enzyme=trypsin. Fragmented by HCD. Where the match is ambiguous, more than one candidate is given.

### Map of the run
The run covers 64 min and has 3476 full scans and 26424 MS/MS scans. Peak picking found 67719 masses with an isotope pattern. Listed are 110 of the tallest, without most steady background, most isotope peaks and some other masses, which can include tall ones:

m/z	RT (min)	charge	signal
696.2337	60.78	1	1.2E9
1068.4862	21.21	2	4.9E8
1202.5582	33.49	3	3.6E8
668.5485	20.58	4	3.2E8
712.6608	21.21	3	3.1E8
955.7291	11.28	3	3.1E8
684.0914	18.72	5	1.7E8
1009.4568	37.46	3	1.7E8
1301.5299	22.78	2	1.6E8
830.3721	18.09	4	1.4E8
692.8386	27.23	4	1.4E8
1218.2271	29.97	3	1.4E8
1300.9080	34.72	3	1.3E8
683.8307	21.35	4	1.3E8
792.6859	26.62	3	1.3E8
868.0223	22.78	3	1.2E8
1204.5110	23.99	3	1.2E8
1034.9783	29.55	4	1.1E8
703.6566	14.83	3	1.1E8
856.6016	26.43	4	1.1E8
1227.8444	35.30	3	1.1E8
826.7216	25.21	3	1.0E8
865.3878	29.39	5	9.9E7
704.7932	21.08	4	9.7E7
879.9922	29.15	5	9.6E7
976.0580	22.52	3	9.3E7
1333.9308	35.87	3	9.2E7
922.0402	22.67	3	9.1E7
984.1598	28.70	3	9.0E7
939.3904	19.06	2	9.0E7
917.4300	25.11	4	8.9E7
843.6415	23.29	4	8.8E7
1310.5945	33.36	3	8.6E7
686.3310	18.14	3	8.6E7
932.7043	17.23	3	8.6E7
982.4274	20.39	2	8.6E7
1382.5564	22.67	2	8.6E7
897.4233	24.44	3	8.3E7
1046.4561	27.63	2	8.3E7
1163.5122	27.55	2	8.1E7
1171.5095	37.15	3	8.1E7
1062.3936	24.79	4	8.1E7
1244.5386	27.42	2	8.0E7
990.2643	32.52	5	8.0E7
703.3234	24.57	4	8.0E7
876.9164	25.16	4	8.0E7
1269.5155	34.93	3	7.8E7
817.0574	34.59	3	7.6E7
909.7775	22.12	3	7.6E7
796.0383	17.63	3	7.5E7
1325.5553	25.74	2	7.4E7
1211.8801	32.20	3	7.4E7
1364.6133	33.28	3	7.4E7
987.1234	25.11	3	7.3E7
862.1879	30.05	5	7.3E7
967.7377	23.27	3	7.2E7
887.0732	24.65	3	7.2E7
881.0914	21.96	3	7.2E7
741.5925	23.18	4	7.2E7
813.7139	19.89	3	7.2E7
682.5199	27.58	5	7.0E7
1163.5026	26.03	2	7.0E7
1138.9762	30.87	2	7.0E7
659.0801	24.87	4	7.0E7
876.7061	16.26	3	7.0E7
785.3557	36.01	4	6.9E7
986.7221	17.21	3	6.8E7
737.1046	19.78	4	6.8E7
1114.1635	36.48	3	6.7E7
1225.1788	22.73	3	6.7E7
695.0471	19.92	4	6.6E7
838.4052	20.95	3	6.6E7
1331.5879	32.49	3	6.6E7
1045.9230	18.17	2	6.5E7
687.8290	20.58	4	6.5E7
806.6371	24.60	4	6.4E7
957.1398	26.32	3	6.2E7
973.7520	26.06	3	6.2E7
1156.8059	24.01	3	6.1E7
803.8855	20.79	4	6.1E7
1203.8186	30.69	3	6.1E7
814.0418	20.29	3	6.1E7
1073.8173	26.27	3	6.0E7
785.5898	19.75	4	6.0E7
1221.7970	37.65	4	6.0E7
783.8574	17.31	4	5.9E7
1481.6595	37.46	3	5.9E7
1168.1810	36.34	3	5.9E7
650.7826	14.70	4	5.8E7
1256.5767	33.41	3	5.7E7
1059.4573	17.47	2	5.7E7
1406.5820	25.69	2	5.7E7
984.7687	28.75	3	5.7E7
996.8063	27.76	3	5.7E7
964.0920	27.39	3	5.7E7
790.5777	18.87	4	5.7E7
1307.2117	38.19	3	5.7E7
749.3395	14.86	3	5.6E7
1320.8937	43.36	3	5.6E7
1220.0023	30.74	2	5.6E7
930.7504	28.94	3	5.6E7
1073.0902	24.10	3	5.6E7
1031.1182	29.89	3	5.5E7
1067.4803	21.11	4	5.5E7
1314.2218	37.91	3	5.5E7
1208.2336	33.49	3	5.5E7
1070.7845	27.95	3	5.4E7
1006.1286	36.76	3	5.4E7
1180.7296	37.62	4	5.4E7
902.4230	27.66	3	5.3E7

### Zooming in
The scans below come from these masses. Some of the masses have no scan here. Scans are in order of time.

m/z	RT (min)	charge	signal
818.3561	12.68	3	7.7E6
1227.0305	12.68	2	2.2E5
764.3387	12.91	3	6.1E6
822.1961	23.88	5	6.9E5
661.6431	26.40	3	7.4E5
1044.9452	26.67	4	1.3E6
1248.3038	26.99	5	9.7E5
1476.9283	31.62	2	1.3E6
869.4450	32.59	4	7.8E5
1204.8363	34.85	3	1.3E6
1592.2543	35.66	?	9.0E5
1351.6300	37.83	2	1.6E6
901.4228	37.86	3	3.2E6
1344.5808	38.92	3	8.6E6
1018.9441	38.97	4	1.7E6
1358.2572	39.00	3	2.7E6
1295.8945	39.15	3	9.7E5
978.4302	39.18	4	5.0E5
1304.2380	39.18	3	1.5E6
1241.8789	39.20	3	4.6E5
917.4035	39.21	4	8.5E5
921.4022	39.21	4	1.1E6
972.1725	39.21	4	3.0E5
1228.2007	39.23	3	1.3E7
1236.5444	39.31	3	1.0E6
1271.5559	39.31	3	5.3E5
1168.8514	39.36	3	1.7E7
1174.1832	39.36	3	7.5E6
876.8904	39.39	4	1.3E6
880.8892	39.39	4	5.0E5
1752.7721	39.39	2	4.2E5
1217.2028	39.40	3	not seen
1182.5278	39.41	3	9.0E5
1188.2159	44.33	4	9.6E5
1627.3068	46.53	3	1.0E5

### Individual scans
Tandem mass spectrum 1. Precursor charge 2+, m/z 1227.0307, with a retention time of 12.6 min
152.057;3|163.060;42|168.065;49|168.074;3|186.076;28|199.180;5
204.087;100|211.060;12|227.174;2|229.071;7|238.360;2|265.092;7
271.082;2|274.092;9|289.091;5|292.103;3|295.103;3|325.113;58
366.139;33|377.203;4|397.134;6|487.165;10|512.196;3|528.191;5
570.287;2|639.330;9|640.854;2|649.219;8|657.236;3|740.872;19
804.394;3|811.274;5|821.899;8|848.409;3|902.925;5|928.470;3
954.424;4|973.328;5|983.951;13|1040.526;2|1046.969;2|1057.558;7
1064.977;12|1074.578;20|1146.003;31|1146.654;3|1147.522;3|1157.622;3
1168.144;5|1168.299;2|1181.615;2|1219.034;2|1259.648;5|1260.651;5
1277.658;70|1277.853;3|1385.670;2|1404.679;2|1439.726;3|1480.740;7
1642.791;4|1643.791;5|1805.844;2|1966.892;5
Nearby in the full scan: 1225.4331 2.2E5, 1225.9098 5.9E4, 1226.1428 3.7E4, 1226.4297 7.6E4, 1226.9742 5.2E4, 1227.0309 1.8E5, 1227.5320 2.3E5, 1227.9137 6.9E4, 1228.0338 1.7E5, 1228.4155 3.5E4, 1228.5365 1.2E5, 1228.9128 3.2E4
Top candidate: LIDNNKTEK, glycosylated (about 1378 Da of glycan, composition uncertain) 90%
Annotation: 377.203 -> y3+, 848.409 -> y7+, 227.174 -> b2+, 570.287 -> b5+, 928.470 -> b8+, 199.180 -> a2+, 168.065 -> HexNAc-2H2O oxonium, 186.076 -> HexNAc-H2O oxonium, 204.087 -> HexNAc oxonium, 366.139 -> HexHexNAc oxonium, 528.191 -> Hex2HexNAc oxonium, 639.330 -> Y1++, 740.872 -> Y2++, 821.899 -> Y3++, 902.925 -> Y4++, 983.951 -> Y5++, 1074.578 -> Y0+, 1277.658 -> Y1+, 1480.740 -> Y2+, 1642.791 -> Y3+, 1966.892 -> Y5+, 1643.791 -> Y3+ iso1

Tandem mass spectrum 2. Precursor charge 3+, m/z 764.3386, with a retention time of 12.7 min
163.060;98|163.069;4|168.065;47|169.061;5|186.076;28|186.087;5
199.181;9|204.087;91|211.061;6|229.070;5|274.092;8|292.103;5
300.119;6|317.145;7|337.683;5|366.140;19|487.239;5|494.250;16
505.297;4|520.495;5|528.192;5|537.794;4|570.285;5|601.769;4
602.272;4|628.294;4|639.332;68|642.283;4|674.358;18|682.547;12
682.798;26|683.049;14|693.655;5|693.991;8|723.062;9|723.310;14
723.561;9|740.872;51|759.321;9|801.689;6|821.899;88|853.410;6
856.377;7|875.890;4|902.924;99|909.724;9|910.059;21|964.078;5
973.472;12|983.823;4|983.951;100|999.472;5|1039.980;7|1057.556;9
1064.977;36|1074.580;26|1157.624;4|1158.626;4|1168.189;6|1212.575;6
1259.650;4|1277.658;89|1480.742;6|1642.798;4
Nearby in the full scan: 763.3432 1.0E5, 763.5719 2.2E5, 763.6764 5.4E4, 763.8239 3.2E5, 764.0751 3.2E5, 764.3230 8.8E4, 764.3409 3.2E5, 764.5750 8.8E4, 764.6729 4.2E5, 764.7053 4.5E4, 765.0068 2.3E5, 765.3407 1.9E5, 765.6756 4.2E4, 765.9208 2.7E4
Top candidate: unidentified

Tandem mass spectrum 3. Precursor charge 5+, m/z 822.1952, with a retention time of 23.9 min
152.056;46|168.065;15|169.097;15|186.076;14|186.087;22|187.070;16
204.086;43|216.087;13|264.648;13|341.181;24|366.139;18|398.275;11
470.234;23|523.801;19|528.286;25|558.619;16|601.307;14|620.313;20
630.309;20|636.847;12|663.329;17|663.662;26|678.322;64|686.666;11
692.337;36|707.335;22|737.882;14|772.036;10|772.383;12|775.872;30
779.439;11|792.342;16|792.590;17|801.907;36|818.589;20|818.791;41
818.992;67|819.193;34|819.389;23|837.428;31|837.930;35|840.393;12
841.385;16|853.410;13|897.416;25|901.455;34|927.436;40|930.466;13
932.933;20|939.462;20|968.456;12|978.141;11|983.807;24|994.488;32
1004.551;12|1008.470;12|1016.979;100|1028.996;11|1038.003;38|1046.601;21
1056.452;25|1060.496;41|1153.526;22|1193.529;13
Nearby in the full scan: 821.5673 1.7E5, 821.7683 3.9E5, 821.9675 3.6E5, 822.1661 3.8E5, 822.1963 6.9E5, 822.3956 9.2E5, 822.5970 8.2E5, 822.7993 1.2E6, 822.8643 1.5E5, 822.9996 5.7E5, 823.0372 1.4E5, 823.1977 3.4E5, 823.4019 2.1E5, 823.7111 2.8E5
Top candidate: KVVAPVESHVPESN[+0.9840]QAQGESPAANEGTTVQHPEAPQEEK 85% / something else 15%
Annotation: 630.309 -> y5+, 927.436 -> y8+, 775.872 -> y14++, 840.393 -> y15++, 897.416 -> y16++, 932.933 -> y17++, 968.456 -> y18++, 1016.979 -> y19++, 678.322 -> y19+++, 1060.496 -> y20++, 707.335 -> y20+++, 1153.526 -> y22++, 398.275 -> b4+, 1046.601 -> b10+, 523.801 -> b10++, 636.847 -> b12++, 737.882 -> b14++, 801.907 -> b15++, 837.428 -> b16++, 558.619 -> b16+++, 901.455 -> b17++, 601.307 -> b17+++, 620.313 -> b18+++, 994.488 -> b19++, 663.329 -> b19+++, 1038.003 -> b20++, 692.337 -> b20+++, 772.036 -> b23+++, 1008.470 -> y19-NH3++, 1028.996 -> b20-H2O++, 818.589 -> precursor-H2O^5, 818.791 -> precursor-NH3^5, 169.097 -> internal AP, 186.087 -> internal QG, 187.070 -> internal GE, 663.662 -> b19+++ iso1, 818.992 -> precursor-NH3^5 iso1, 819.193 -> precursor-NH3^5 iso2, 819.389 -> precursor-NH3^5 iso3, 837.930 -> b16++ iso1

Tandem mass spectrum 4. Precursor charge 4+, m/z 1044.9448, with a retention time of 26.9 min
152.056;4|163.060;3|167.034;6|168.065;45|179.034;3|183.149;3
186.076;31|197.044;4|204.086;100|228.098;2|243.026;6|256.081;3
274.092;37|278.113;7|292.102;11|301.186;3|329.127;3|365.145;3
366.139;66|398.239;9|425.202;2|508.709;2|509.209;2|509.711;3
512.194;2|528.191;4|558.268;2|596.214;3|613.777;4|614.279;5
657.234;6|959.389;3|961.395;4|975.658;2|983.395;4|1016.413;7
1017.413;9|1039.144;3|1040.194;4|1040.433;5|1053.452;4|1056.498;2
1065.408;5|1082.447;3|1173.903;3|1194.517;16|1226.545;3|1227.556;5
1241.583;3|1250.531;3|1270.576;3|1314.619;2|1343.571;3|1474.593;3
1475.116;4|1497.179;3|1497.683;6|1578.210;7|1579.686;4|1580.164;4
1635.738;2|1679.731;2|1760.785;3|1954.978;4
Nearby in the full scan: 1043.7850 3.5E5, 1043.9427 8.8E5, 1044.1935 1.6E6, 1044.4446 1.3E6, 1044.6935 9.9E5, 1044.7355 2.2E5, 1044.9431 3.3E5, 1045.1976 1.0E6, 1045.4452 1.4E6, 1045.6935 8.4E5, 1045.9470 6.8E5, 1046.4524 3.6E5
Top candidate: YNSC[+57.0215]APAC[+57.0215]QVTC[+57.0215]QHPEPLAC[+57.0215]PVQC[+57.0215]VEGC[+57.0215]HAHC[+57.0215]PPGK 60% / something else 40%
Annotation: 301.186 -> y3+, 398.239 -> y4+, 558.268 -> y5+, 1194.517 -> y31+++, 975.658 -> y34++++, 278.113 -> b2+, 365.145 -> b3+, 596.214 -> b5+, 1040.433 -> precursor-H2O++++

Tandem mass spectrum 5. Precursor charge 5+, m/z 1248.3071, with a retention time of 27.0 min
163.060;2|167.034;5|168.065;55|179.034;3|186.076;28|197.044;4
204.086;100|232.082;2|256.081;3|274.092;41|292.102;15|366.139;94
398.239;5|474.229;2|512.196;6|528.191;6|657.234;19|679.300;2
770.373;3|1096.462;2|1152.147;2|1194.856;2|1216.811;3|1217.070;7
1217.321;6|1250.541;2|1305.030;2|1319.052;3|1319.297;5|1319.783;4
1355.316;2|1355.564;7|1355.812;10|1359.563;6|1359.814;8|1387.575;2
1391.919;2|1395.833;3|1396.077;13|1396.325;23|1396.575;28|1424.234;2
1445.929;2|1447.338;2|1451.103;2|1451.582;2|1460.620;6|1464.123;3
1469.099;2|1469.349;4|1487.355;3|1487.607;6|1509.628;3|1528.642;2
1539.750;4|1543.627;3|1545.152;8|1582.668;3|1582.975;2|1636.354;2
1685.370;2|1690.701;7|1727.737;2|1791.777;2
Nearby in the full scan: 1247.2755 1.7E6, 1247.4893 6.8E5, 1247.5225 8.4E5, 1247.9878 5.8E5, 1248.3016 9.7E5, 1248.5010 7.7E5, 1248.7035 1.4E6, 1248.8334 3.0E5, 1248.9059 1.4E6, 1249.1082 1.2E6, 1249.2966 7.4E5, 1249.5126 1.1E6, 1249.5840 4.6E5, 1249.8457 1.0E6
Top candidate: no confident match

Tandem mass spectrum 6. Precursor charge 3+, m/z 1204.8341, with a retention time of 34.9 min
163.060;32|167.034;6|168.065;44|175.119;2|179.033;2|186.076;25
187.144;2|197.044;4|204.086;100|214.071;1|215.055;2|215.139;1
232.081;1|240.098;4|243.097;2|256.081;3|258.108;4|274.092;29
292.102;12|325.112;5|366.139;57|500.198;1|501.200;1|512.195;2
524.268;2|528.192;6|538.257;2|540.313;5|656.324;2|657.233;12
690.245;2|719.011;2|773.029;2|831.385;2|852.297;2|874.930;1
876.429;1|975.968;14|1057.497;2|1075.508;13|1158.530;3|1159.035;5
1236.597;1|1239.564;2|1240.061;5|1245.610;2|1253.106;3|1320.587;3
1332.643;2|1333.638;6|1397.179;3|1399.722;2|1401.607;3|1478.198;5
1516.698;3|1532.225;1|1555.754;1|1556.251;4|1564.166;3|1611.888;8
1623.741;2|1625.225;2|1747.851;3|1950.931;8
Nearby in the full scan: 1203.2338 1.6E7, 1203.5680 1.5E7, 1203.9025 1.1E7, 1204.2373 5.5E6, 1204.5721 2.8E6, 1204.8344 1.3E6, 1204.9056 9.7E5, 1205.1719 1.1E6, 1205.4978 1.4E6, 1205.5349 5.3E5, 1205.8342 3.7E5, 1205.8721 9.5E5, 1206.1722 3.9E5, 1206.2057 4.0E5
Top candidate: TLNSSGLPFGSYTFEK with an N-glycan of about 1865 Da, composition not settled 90%
Annotation: 524.268 -> y4+, 831.385 -> y7+, 1075.508 -> y9+, 538.257 -> y9++, 1245.610 -> y11+, 1332.643 -> y12+, 215.139 -> b2+, 1057.497 -> y9-H2O+, 1516.698 -> y14-NH3+, 656.324 -> b7-NH3+, 187.144 -> a2+, 168.065 -> HexNAc-2H2O oxonium, 186.076 -> HexNAc-H2O oxonium, 204.086 -> HexNAc oxonium, 366.139 -> HexHexNAc oxonium, 528.192 -> Hex2HexNAc oxonium, 975.968 -> Y1++, 1158.530 -> Y3++, 1239.564 -> Y4++, 1320.587 -> Y5++, 1747.851 -> Y0+, 1950.931 -> Y1+, 1159.035 -> Y3++ iso1, 1240.061 -> Y4++ iso1

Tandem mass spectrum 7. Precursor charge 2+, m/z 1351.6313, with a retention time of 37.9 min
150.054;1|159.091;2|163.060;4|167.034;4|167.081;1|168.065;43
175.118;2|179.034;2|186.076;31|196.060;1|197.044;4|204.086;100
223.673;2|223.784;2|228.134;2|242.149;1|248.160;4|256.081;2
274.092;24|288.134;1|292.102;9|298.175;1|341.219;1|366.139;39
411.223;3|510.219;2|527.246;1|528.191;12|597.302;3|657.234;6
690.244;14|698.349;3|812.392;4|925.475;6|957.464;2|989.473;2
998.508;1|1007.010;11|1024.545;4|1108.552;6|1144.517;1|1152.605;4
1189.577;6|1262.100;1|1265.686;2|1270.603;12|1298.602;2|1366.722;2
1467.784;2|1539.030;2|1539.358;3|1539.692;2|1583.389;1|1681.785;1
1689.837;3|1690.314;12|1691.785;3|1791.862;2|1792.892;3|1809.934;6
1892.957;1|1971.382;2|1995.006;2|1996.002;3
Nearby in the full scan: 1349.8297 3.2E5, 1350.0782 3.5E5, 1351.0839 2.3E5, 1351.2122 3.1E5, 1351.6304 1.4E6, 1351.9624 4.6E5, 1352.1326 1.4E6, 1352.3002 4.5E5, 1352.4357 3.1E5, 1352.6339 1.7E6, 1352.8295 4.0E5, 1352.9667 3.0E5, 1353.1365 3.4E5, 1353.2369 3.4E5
Top candidate: LNDTTLQVLNTWYTK carrying about 892 Da of N-glycan of unsettled composition 90%
Annotation: 248.160 -> y2+, 411.223 -> y3+, 597.302 -> y4+, 698.349 -> y5+, 812.392 -> y6+, 925.475 -> y7+, 1024.545 -> y8+, 1152.605 -> y9+, 1265.686 -> y10+, 1366.722 -> y11+, 1467.784 -> y12+, 228.134 -> b2+, 527.246 -> b5-H2O+, 168.065 -> HexNAc-2H2O oxonium, 186.076 -> HexNAc-H2O oxonium, 204.086 -> HexNAc oxonium, 366.139 -> HexHexNAc oxonium, 528.191 -> Hex2HexNAc oxonium, 1007.010 -> Y1++, 1108.552 -> Y2++, 1189.577 -> Y3++, 1270.603 -> Y4++, 1809.934 -> Y0+, 242.149 -> internal LQ, 288.134 -> internal TW, 341.219 -> internal LQV, 159.091 -> imm(W)

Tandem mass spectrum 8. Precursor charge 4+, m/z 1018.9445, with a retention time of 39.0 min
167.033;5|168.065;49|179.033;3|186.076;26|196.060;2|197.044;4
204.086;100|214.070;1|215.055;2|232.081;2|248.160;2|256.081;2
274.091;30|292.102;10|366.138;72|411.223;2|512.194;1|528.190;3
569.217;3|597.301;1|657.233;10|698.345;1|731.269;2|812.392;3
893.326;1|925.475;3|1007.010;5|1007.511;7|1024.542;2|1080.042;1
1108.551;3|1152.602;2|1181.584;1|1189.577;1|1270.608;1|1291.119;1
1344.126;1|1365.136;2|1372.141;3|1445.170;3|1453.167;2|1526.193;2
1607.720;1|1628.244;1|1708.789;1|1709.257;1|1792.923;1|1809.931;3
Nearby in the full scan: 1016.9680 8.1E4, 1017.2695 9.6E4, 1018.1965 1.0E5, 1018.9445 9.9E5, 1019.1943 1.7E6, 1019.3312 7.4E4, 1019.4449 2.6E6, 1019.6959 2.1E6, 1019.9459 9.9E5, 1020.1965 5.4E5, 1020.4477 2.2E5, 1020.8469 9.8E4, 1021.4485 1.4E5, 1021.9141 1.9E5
Top candidate: LN[+2262.8143]DTTLQVLNTWYTK 90%
Annotation: 248.160 -> y2+, 411.223 -> y3+, 597.301 -> y4+, 698.345 -> y5+, 812.392 -> y6+, 925.475 -> y7+, 1024.542 -> y8+, 1152.602 -> y9+, 1007.511 -> y8-NH3+, 168.065 -> HexNAc-2H2O oxonium, 186.076 -> HexNAc-H2O oxonium, 204.086 -> HexNAc oxonium, 274.091 -> NeuAc-H2O oxonium, 292.102 -> NeuAc oxonium, 366.138 -> HexHexNAc oxonium, 512.194 -> HexHexNAcFuc oxonium, 528.190 -> Hex2HexNAc oxonium, 657.233 -> HexHexNAcNeuAc oxonium, 1007.010 -> Y1++, 1080.042 -> Y1+Fuc++, 1108.551 -> Y2++, 1181.584 -> Y2+Fuc++, 1189.577 -> Y3++, 1270.608 -> Y4++, 1809.931 -> Y0+

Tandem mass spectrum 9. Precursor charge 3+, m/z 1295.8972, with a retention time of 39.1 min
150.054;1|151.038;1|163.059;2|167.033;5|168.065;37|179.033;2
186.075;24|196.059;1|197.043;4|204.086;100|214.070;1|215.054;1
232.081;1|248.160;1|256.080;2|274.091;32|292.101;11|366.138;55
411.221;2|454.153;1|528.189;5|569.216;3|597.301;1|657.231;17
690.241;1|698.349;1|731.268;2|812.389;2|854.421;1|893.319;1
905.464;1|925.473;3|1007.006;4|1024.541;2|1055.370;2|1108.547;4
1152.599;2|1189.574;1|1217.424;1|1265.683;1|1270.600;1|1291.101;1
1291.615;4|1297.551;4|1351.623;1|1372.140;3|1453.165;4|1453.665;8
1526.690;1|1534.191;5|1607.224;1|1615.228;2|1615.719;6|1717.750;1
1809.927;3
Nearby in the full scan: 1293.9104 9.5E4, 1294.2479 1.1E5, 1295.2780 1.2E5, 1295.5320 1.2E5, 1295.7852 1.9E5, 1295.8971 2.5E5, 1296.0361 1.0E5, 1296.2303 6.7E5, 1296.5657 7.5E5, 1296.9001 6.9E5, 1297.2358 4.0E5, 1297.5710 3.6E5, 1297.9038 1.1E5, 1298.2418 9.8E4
Top candidate: LN[+2075.7299]DTTLQVLNTWYTK 90%
Annotation: 248.160 -> y2+, 411.221 -> y3+, 597.301 -> y4+, 698.349 -> y5+, 812.389 -> y6+, 925.473 -> y7+, 1024.541 -> y8+, 1152.599 -> y9+, 1265.683 -> y10+, 168.065 -> HexNAc-2H2O oxonium, 186.075 -> HexNAc-H2O oxonium, 204.086 -> HexNAc oxonium, 274.091 -> NeuAc-H2O oxonium, 292.101 -> NeuAc oxonium, 366.138 -> HexHexNAc oxonium, 528.189 -> Hex2HexNAc oxonium, 657.231 -> HexHexNAcNeuAc oxonium, 905.464 -> Y0++, 1007.006 -> Y1++, 1108.547 -> Y2++, 1189.574 -> Y3++, 1270.600 -> Y4++, 1351.623 -> Y5++, 1809.927 -> Y0+

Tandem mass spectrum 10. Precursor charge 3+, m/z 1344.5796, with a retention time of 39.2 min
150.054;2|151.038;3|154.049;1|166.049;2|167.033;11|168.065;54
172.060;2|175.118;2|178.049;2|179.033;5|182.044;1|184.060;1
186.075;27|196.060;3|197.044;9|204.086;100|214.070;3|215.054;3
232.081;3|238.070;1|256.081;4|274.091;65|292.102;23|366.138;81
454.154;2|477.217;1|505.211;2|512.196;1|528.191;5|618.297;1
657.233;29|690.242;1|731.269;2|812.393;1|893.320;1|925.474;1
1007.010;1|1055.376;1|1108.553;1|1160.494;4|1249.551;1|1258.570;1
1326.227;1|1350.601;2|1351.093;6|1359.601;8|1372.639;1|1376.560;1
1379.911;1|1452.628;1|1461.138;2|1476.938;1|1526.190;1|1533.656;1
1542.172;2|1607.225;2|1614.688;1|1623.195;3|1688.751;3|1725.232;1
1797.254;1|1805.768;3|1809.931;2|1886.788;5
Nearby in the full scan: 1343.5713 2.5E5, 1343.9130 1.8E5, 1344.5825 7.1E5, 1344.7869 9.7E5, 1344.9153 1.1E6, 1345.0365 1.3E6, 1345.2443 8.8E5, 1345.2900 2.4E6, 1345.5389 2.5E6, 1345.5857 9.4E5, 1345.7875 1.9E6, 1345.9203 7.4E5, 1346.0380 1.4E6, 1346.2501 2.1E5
Top candidate: no confident match

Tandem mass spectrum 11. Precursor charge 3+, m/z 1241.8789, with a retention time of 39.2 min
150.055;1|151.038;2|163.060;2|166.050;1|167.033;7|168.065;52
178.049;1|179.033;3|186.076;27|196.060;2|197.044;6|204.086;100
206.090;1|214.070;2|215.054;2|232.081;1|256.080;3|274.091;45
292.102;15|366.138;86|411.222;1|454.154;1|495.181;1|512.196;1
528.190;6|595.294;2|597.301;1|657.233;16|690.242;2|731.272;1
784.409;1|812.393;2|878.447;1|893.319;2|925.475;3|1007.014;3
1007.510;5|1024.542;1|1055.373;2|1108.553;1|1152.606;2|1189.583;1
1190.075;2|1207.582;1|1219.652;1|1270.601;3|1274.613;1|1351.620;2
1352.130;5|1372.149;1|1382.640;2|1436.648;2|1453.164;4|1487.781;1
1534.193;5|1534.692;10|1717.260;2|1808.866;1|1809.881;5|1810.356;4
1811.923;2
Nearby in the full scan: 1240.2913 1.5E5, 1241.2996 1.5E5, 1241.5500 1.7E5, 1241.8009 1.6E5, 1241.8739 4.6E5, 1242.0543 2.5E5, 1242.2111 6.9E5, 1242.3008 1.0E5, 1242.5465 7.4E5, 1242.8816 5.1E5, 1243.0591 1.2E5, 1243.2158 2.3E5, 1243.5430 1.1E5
Top candidate: LNDTTLQVLNTWYTK plus an N-glycan near 1914 Da; its composition is open 90%
Annotation: 411.222 -> y3+, 597.301 -> y4+, 812.393 -> y6+, 925.475 -> y7+, 1024.542 -> y8+, 1152.606 -> y9+, 1007.510 -> y8-NH3+, 168.065 -> HexNAc-2H2O oxonium, 186.076 -> HexNAc-H2O oxonium, 204.086 -> HexNAc oxonium, 274.091 -> NeuAc-H2O oxonium, 292.102 -> NeuAc oxonium, 366.138 -> HexHexNAc oxonium, 528.190 -> Hex2HexNAc oxonium, 657.233 -> HexHexNAcNeuAc oxonium, 1007.014 -> Y1++, 1108.553 -> Y2++, 1189.583 -> Y3++, 1270.601 -> Y4++, 1351.620 -> Y5++, 1190.075 -> Y3++ iso1, 1352.130 -> Y5++ iso1

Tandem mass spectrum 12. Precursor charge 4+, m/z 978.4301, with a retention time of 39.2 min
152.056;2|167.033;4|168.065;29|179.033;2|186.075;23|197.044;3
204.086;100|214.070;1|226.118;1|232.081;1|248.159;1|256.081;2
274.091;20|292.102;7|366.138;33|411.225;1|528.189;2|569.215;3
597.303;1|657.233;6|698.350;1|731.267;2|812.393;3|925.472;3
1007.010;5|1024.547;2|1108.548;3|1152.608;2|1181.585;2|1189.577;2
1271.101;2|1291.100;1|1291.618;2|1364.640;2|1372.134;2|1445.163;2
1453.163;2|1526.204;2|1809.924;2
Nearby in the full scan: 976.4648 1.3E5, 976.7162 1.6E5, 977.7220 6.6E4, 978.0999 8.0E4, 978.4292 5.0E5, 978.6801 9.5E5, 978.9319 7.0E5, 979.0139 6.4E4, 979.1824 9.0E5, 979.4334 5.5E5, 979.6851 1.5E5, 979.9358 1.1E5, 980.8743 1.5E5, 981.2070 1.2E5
Top candidate: LNDTTLQVLNTWYTK with an N-glycan of about 2101 Da, composition not settled 90%
Annotation: 248.159 -> y2+, 411.225 -> y3+, 597.303 -> y4+, 698.350 -> y5+, 812.393 -> y6+, 925.472 -> y7+, 1024.547 -> y8+, 1152.608 -> y9+, 168.065 -> HexNAc-2H2O oxonium, 186.075 -> HexNAc-H2O oxonium, 204.086 -> HexNAc oxonium, 274.091 -> NeuAc-H2O oxonium, 292.102 -> NeuAc oxonium, 366.138 -> HexHexNAc oxonium, 528.189 -> Hex2HexNAc oxonium, 657.233 -> HexHexNAcNeuAc oxonium, 1007.010 -> Y1++, 1108.548 -> Y2++, 1181.585 -> Y2+Fuc++, 1189.577 -> Y3++, 1809.924 -> Y0+

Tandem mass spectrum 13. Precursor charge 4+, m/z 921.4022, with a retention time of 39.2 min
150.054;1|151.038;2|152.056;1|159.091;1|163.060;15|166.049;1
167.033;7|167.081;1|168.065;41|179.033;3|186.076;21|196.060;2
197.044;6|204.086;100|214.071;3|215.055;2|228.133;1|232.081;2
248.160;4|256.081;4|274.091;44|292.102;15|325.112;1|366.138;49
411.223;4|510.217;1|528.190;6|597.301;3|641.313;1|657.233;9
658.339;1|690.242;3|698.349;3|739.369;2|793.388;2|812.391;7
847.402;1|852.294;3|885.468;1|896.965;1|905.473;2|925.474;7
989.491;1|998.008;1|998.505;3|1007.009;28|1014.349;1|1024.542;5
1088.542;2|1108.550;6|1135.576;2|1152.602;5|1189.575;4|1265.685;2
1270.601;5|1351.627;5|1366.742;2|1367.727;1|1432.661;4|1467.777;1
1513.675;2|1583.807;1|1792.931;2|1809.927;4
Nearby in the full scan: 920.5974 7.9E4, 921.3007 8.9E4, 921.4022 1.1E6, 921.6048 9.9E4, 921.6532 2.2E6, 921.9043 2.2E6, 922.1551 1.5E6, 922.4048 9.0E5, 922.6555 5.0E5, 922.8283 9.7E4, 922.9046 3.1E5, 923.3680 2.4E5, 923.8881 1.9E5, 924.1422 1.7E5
Top candidate: LN[+1872.6505]DTTLQVLNTWYTK 90%
Annotation: 248.160 -> y2+, 411.223 -> y3+, 597.301 -> y4+, 698.349 -> y5+, 812.391 -> y6+, 925.474 -> y7+, 1024.542 -> y8+, 1152.602 -> y9+, 1265.685 -> y10+, 1366.742 -> y11+, 1467.777 -> y12+, 228.133 -> b2+, 658.339 -> b6+, 885.468 -> b8+, 1135.576 -> y9-NH3+, 641.313 -> b6-NH3+, 168.065 -> HexNAc-2H2O oxonium, 186.076 -> HexNAc-H2O oxonium, 204.086 -> HexNAc oxonium, 274.091 -> NeuAc-H2O oxonium, 292.102 -> NeuAc oxonium, 366.138 -> HexHexNAc oxonium, 528.190 -> Hex2HexNAc oxonium, 657.233 -> HexHexNAcNeuAc oxonium, 739.369 -> Y2+++, 793.388 -> Y3+++, 847.402 -> Y4+++, 905.473 -> Y0++, 1007.009 -> Y1++, 1108.550 -> Y2++, 1189.575 -> Y3++, 1270.601 -> Y4++, 1351.627 -> Y5++, 1809.927 -> Y0+, 159.091 -> imm(W)

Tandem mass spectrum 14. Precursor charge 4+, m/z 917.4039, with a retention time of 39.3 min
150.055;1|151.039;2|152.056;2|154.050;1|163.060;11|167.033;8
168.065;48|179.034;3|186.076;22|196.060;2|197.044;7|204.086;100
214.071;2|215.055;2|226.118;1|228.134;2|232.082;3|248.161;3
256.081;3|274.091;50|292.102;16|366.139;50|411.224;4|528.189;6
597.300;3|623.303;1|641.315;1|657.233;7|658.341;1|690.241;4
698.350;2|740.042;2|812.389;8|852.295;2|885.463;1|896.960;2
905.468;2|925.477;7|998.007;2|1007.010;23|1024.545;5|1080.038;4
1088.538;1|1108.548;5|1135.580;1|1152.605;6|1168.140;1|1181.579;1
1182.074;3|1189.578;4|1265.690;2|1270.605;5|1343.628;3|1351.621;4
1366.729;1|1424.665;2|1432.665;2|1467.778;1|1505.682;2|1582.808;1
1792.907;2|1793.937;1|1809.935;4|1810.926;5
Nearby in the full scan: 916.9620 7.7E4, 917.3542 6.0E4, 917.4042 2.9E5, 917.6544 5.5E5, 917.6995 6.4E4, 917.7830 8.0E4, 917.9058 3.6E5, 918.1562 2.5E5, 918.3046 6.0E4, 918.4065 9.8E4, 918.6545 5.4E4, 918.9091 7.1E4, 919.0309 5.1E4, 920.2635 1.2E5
Top candidate: LN[+1856.6556]DTTLQVLNTWYTK 90%
Annotation: 248.161 -> y2+, 411.224 -> y3+, 597.300 -> y4+, 698.350 -> y5+, 812.389 -> y6+, 925.477 -> y7+, 1024.545 -> y8+, 1152.605 -> y9+, 1265.690 -> y10+, 1366.729 -> y11+, 1467.778 -> y12+, 1582.808 -> y13+, 228.134 -> b2+, 658.341 -> b6+, 885.463 -> b8+, 1135.580 -> y9-NH3+, 641.315 -> b6-NH3+, 168.065 -> HexNAc-2H2O oxonium, 186.076 -> HexNAc-H2O oxonium, 204.086 -> HexNAc oxonium, 274.091 -> NeuAc-H2O oxonium, 292.102 -> NeuAc oxonium, 366.139 -> HexHexNAc oxonium, 528.189 -> Hex2HexNAc oxonium, 657.233 -> HexHexNAcNeuAc oxonium, 905.468 -> Y0++, 1007.010 -> Y1++, 1080.038 -> Y1+Fuc++, 1108.548 -> Y2++, 1181.579 -> Y2+Fuc++, 1189.578 -> Y3++, 1270.605 -> Y4++, 1351.621 -> Y5++, 1809.935 -> Y0+, 1182.074 -> Y2+Fuc++ iso1, 1810.926 -> Y0+ iso1

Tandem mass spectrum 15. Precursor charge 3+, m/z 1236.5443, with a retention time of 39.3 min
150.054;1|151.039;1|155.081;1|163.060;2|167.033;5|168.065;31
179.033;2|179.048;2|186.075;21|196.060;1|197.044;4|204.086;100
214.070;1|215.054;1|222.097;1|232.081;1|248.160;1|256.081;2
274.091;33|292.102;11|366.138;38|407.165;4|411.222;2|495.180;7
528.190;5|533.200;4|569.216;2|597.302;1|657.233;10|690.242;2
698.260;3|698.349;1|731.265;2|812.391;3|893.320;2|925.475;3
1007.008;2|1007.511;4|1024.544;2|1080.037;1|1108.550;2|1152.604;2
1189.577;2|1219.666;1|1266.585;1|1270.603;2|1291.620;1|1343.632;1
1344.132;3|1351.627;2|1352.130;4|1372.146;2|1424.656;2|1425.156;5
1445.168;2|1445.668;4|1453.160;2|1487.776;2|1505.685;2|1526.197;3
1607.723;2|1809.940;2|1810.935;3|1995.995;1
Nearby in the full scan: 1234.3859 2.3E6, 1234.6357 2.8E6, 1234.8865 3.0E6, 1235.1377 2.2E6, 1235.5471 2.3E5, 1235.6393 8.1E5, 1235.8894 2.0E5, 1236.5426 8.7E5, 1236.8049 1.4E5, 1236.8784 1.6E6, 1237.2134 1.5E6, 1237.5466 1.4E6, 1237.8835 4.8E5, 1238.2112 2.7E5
Top candidate: LN[+1897.6821]DTTLQVLNTWYTK 90%
Annotation: 248.160 -> y2+, 411.222 -> y3+, 597.302 -> y4+, 698.349 -> y5+, 812.391 -> y6+, 925.475 -> y7+, 1024.544 -> y8+, 1152.604 -> y9+, 1007.511 -> y8-NH3+, 168.065 -> HexNAc-2H2O oxonium, 186.075 -> HexNAc-H2O oxonium, 204.086 -> HexNAc oxonium, 274.091 -> NeuAc-H2O oxonium, 292.102 -> NeuAc oxonium, 366.138 -> HexHexNAc oxonium, 528.190 -> Hex2HexNAc oxonium, 657.233 -> HexHexNAcNeuAc oxonium, 1007.008 -> Y1++, 1080.037 -> Y1+Fuc++, 1108.550 -> Y2++, 1189.577 -> Y3++, 1270.603 -> Y4++, 1351.627 -> Y5++, 1809.940 -> Y0+, 1352.130 -> Y5++ iso1, 1810.935 -> Y0+ iso1

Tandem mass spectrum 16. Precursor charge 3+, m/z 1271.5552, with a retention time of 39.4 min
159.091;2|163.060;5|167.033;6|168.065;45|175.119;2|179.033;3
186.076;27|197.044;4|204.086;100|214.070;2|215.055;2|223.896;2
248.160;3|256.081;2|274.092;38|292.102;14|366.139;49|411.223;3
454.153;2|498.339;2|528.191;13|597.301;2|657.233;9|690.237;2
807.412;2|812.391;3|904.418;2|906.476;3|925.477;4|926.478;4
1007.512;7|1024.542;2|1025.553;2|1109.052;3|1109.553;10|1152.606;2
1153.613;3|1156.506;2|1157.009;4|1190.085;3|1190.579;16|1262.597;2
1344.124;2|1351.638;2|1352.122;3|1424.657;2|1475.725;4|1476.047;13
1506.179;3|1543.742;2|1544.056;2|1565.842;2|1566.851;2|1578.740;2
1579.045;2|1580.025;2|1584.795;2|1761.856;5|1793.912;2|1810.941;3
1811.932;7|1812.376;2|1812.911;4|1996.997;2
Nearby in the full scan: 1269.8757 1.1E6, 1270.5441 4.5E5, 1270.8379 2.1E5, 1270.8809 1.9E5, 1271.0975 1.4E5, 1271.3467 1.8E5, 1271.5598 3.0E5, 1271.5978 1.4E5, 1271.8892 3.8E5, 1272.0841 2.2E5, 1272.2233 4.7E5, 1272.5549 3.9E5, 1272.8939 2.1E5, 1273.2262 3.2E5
Top candidate: no confident match

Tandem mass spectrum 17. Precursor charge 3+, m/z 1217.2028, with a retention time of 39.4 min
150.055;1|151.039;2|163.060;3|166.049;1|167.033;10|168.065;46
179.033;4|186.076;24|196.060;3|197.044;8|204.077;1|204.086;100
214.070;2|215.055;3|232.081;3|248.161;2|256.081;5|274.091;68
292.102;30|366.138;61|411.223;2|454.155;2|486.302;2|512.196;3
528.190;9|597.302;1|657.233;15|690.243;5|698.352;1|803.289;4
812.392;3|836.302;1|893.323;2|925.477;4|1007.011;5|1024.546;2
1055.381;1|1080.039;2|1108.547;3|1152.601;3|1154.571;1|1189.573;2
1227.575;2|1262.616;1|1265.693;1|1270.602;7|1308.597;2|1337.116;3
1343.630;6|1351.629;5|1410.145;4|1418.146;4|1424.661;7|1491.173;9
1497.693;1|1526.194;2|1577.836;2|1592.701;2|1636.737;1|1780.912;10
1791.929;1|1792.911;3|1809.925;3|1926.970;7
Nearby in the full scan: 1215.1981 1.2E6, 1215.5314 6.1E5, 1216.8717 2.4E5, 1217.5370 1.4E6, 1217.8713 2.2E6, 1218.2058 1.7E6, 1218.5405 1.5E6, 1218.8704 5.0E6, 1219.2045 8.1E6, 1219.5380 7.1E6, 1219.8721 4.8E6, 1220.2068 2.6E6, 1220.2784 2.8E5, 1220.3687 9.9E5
Top candidate: LNDTTLQVLNTWYTK plus an N-glycan near 1840 Da; its composition is open 90%
Annotation: 248.161 -> y2+, 411.223 -> y3+, 597.302 -> y4+, 698.352 -> y5+, 812.392 -> y6+, 925.477 -> y7+, 1024.546 -> y8+, 1152.601 -> y9+, 1265.693 -> y10+, 168.065 -> HexNAc-2H2O oxonium, 186.076 -> HexNAc-H2O oxonium, 204.086 -> HexNAc oxonium, 274.091 -> NeuAc-H2O oxonium, 292.102 -> NeuAc oxonium, 366.138 -> HexHexNAc oxonium, 528.190 -> Hex2HexNAc oxonium, 657.233 -> HexHexNAcNeuAc oxonium, 1007.011 -> Y1++, 1108.547 -> Y2++, 1189.573 -> Y3++, 1270.602 -> Y4++, 1351.629 -> Y5++, 1809.925 -> Y0+

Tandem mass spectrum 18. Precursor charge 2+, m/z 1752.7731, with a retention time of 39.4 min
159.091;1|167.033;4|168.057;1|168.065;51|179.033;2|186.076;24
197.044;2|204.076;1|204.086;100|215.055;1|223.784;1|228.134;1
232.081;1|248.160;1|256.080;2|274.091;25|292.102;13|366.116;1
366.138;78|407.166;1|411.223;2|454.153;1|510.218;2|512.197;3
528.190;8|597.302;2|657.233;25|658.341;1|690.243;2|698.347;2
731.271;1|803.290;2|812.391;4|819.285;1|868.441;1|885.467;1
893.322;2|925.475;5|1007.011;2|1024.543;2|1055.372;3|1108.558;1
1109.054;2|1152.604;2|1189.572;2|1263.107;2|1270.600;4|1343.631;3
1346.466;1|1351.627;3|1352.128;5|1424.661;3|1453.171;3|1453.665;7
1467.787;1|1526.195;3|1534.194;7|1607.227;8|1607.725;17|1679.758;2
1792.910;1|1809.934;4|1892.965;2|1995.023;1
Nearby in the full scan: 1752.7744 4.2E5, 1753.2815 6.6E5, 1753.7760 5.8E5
Top candidate: LN[+1694.6027]DTTLQVLNTWYTK 90%
Annotation: 248.160 -> y2+, 411.223 -> y3+, 597.302 -> y4+, 698.347 -> y5+, 812.391 -> y6+, 925.475 -> y7+, 1024.543 -> y8+, 1152.604 -> y9+, 1467.787 -> y12+, 228.134 -> b2+, 658.341 -> b6+, 885.467 -> b8+, 868.441 -> b8-NH3+, 168.065 -> HexNAc-2H2O oxonium, 186.076 -> HexNAc-H2O oxonium, 204.086 -> HexNAc oxonium, 274.091 -> NeuAc-H2O oxonium, 292.102 -> NeuAc oxonium, 366.138 -> HexHexNAc oxonium, 512.197 -> HexHexNAcFuc oxonium, 528.190 -> Hex2HexNAc oxonium, 657.233 -> HexHexNAcNeuAc oxonium, 1007.011 -> Y1++, 1108.558 -> Y2++, 1189.572 -> Y3++, 1270.600 -> Y4++, 1351.627 -> Y5++, 1809.934 -> Y0+, 159.091 -> imm(W), 1109.054 -> Y2++ iso1, 1352.128 -> Y5++ iso1

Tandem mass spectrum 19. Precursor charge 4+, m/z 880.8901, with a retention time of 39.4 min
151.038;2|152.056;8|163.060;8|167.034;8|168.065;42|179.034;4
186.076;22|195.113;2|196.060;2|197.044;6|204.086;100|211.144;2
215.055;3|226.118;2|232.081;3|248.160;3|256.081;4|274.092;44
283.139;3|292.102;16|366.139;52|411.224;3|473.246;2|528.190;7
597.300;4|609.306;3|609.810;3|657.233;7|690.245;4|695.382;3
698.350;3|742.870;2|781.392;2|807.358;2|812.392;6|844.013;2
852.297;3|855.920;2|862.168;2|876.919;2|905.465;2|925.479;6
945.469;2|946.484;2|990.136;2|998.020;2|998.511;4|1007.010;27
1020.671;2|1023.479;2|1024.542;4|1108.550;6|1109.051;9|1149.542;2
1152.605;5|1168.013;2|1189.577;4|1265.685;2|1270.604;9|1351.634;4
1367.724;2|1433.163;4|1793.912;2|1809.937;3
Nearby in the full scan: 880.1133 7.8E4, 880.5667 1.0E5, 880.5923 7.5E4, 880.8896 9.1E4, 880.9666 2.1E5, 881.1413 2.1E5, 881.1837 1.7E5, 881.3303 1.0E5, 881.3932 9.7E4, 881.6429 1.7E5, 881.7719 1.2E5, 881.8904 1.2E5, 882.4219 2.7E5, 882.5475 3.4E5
Top candidate: LN[+1710.5977]DTTLQVLNTWYTK 90%
Annotation: 248.160 -> y2+, 411.224 -> y3+, 597.300 -> y4+, 698.350 -> y5+, 812.392 -> y6+, 925.479 -> y7+, 1024.542 -> y8+, 1152.605 -> y9+, 1265.685 -> y10+, 168.065 -> HexNAc-2H2O oxonium, 186.076 -> HexNAc-H2O oxonium, 204.086 -> HexNAc oxonium, 274.092 -> NeuAc-H2O oxonium, 292.102 -> NeuAc oxonium, 366.139 -> HexHexNAc oxonium, 528.190 -> Hex2HexNAc oxonium, 657.233 -> HexHexNAcNeuAc oxonium, 905.465 -> Y0++, 1007.010 -> Y1++, 1108.550 -> Y2++, 1189.577 -> Y3++, 1270.604 -> Y4++, 1351.634 -> Y5++, 1809.937 -> Y0+, 1109.051 -> Y2++ iso1

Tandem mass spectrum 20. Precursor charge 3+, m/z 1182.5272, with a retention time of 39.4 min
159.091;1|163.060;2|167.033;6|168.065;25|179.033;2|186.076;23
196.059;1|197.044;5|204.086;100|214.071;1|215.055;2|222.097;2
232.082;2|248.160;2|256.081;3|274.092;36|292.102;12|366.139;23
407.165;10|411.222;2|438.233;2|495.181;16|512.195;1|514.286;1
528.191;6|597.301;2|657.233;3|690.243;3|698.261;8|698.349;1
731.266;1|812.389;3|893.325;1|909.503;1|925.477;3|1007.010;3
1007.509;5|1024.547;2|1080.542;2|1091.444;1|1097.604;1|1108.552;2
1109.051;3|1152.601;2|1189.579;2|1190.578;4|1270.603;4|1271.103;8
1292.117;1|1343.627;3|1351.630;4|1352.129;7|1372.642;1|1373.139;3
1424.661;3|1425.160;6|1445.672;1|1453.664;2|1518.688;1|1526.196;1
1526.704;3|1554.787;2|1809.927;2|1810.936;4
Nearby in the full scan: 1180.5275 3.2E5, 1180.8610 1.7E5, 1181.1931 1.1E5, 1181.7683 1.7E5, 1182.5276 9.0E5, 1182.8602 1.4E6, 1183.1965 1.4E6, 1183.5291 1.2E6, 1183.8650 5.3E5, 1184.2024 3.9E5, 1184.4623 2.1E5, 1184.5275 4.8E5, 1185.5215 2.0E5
Top candidate: LN[+1735.6293]DTTLQVLNTWYTK 90%
Annotation: 248.160 -> y2+, 411.222 -> y3+, 597.301 -> y4+, 698.349 -> y5+, 812.389 -> y6+, 925.477 -> y7+, 1024.547 -> y8+, 1152.601 -> y9+, 1007.509 -> y8-NH3+, 168.065 -> HexNAc-2H2O oxonium, 186.076 -> HexNAc-H2O oxonium, 204.086 -> HexNAc oxonium, 274.092 -> NeuAc-H2O oxonium, 292.102 -> NeuAc oxonium, 366.139 -> HexHexNAc oxonium, 512.195 -> HexHexNAcFuc oxonium, 528.191 -> Hex2HexNAc oxonium, 657.233 -> HexHexNAcNeuAc oxonium, 1007.010 -> Y1++, 1108.552 -> Y2++, 1189.579 -> Y3++, 1270.603 -> Y4++, 1351.630 -> Y5++, 1809.927 -> Y0+, 159.091 -> imm(W), 1109.051 -> Y2++ iso1, 1271.103 -> Y4++ iso1, 1352.129 -> Y5++ iso1, 1810.936 -> Y0+ iso1

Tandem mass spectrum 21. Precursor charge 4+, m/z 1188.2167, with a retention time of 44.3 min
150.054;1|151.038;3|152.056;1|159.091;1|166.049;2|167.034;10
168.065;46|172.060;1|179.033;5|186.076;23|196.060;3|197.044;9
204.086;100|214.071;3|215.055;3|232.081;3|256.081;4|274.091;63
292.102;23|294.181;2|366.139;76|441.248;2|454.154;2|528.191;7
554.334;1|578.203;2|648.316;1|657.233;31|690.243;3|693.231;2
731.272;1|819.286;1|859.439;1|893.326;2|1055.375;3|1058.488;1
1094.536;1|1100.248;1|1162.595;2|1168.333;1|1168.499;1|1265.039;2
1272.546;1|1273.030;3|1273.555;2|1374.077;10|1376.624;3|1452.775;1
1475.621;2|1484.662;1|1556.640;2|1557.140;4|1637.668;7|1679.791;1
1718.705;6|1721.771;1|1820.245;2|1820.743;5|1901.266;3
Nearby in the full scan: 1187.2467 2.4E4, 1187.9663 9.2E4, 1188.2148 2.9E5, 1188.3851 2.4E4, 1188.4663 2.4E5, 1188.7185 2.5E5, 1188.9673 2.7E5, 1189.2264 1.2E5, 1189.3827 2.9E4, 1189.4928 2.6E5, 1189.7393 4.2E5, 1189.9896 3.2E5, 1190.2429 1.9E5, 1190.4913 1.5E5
Top candidate: C[+57.0215]SDGWSFDATTLDDN[+2204.7724]GTM[+15.9949]LFFK selected as M+1 90%
Annotation: 294.181 -> y2+, 441.248 -> y3+, 554.334 -> y4+, 859.439 -> y7+, 693.231 -> b6+, 168.065 -> HexNAc-2H2O oxonium, 186.076 -> HexNAc-H2O oxonium, 204.086 -> HexNAc oxonium, 274.091 -> NeuAc-H2O oxonium, 292.102 -> NeuAc oxonium, 366.139 -> HexHexNAc oxonium, 528.191 -> Hex2HexNAc oxonium, 657.233 -> HexHexNAcNeuAc oxonium, 1272.546 -> Y0++, 1374.077 -> Y1++, 1475.621 -> Y2++, 1556.640 -> Y3++, 1637.668 -> Y4++, 1718.705 -> Y5++, 159.091 -> imm(W), 1557.140 -> Y3++ iso1

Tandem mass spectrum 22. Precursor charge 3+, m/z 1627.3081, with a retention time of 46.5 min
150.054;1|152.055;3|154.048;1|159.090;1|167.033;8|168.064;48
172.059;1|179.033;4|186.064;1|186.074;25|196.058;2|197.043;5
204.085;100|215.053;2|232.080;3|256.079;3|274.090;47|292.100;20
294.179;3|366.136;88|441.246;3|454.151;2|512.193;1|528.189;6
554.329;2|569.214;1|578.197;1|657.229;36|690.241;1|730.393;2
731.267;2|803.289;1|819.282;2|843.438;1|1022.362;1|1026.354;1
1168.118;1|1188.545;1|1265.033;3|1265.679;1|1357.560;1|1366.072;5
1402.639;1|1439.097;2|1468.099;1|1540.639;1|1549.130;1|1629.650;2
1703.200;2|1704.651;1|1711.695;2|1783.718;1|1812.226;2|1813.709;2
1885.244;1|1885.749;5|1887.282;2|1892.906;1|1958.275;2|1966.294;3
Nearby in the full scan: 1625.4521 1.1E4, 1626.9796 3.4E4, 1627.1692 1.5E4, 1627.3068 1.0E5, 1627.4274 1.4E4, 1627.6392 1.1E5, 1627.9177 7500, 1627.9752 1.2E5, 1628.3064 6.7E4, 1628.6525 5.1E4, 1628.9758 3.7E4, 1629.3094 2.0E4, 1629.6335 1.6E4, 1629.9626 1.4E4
Top candidate: C[+57.0215]SDGWSFDATTLDDN[+2350.8304]GTMLFFK selected as M+1 90%
Annotation: 294.179 -> y2+, 441.246 -> y3+, 554.329 -> y4+, 843.438 -> y7+, 1026.354 -> b9+, 168.064 -> HexNAc-2H2O oxonium, 186.074 -> HexNAc-H2O oxonium, 204.085 -> HexNAc oxonium, 274.090 -> NeuAc-H2O oxonium, 292.100 -> NeuAc oxonium, 366.136 -> HexHexNAc oxonium, 512.193 -> HexHexNAcFuc oxonium, 528.189 -> Hex2HexNAc oxonium, 657.229 -> HexHexNAcNeuAc oxonium, 1366.072 -> Y1++, 1439.097 -> Y1+Fuc++, 1540.639 -> Y2+Fuc++, 1629.650 -> Y4++, 159.090 -> imm(W)

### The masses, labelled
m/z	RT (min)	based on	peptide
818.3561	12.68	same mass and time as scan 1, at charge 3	LIDNNKTEK, glycosylated (about 1378 Da of glycan, composition uncertain)
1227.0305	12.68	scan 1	LIDNNKTEK plus an N-glycan near 1378 Da; its composition is open
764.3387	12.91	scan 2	no label
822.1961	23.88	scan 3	KVVAPVESHVPESN[+0.9840]QAQGESPAANEGTTVQHPEAPQEEK
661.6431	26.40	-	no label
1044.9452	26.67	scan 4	YNSC[+57.0215]APAC[+57.0215]QVTC[+57.0215]QHPEPLAC[+57.0215]PVQC[+57.0215]VEGC[+57.0215]HAHC[+57.0215]PPGK (uncertain)
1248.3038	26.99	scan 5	no label
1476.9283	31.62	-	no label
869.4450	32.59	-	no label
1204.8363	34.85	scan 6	TLNSSGLPFGSYTFEK, glycosylated (about 1865 Da of glycan, composition uncertain)
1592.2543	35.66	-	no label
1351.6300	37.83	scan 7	LNDTTLQVLNTWYTK plus an N-glycan near 892 Da; its composition is open
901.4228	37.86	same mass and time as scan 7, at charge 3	LNDTTLQVLNTWYTK, glycosylated (about 892 Da of glycan, composition uncertain)
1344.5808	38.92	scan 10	no label
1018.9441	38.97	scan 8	LN[+2262.8143]DTTLQVLNTWYTK
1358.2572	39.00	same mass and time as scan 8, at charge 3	LN[+2262.8143]DTTLQVLNTWYTK
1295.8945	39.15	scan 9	LN[+2075.7299]DTTLQVLNTWYTK
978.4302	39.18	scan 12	LNDTTLQVLNTWYTK carrying about 2101 Da of N-glycan of unsettled composition
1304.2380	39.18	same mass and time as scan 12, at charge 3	LNDTTLQVLNTWYTK with an N-glycan of about 2101 Da, composition not settled
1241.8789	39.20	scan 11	LNDTTLQVLNTWYTK, glycosylated (about 1914 Da of glycan, composition uncertain)
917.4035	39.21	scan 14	LN[+1856.6556]DTTLQVLNTWYTK
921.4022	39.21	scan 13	LN[+1872.6505]DTTLQVLNTWYTK
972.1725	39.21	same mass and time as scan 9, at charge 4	LN[+2075.7299]DTTLQVLNTWYTK
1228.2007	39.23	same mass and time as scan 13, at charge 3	LN[+1872.6505]DTTLQVLNTWYTK
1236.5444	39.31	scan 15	LN[+1897.6821]DTTLQVLNTWYTK
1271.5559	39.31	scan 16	no label
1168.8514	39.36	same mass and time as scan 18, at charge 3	LN[+1694.6027]DTTLQVLNTWYTK
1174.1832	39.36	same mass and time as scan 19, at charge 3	LN[+1710.5977]DTTLQVLNTWYTK
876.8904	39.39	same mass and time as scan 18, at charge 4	LN[+1694.6027]DTTLQVLNTWYTK
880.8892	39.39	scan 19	LN[+1710.5977]DTTLQVLNTWYTK
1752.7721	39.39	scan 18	LN[+1694.6027]DTTLQVLNTWYTK
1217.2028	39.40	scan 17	LNDTTLQVLNTWYTK, glycosylated (about 1840 Da of glycan, composition uncertain)
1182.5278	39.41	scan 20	LN[+1735.6293]DTTLQVLNTWYTK
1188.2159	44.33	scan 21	C[+57.0215]SDGWSFDATTLDDN[+2204.7724]GTM[+15.9949]LFFK selected as M+1
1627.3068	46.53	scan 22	C[+57.0215]SDGWSFDATTLDDN[+2350.8304]GTMLFFK selected as M+1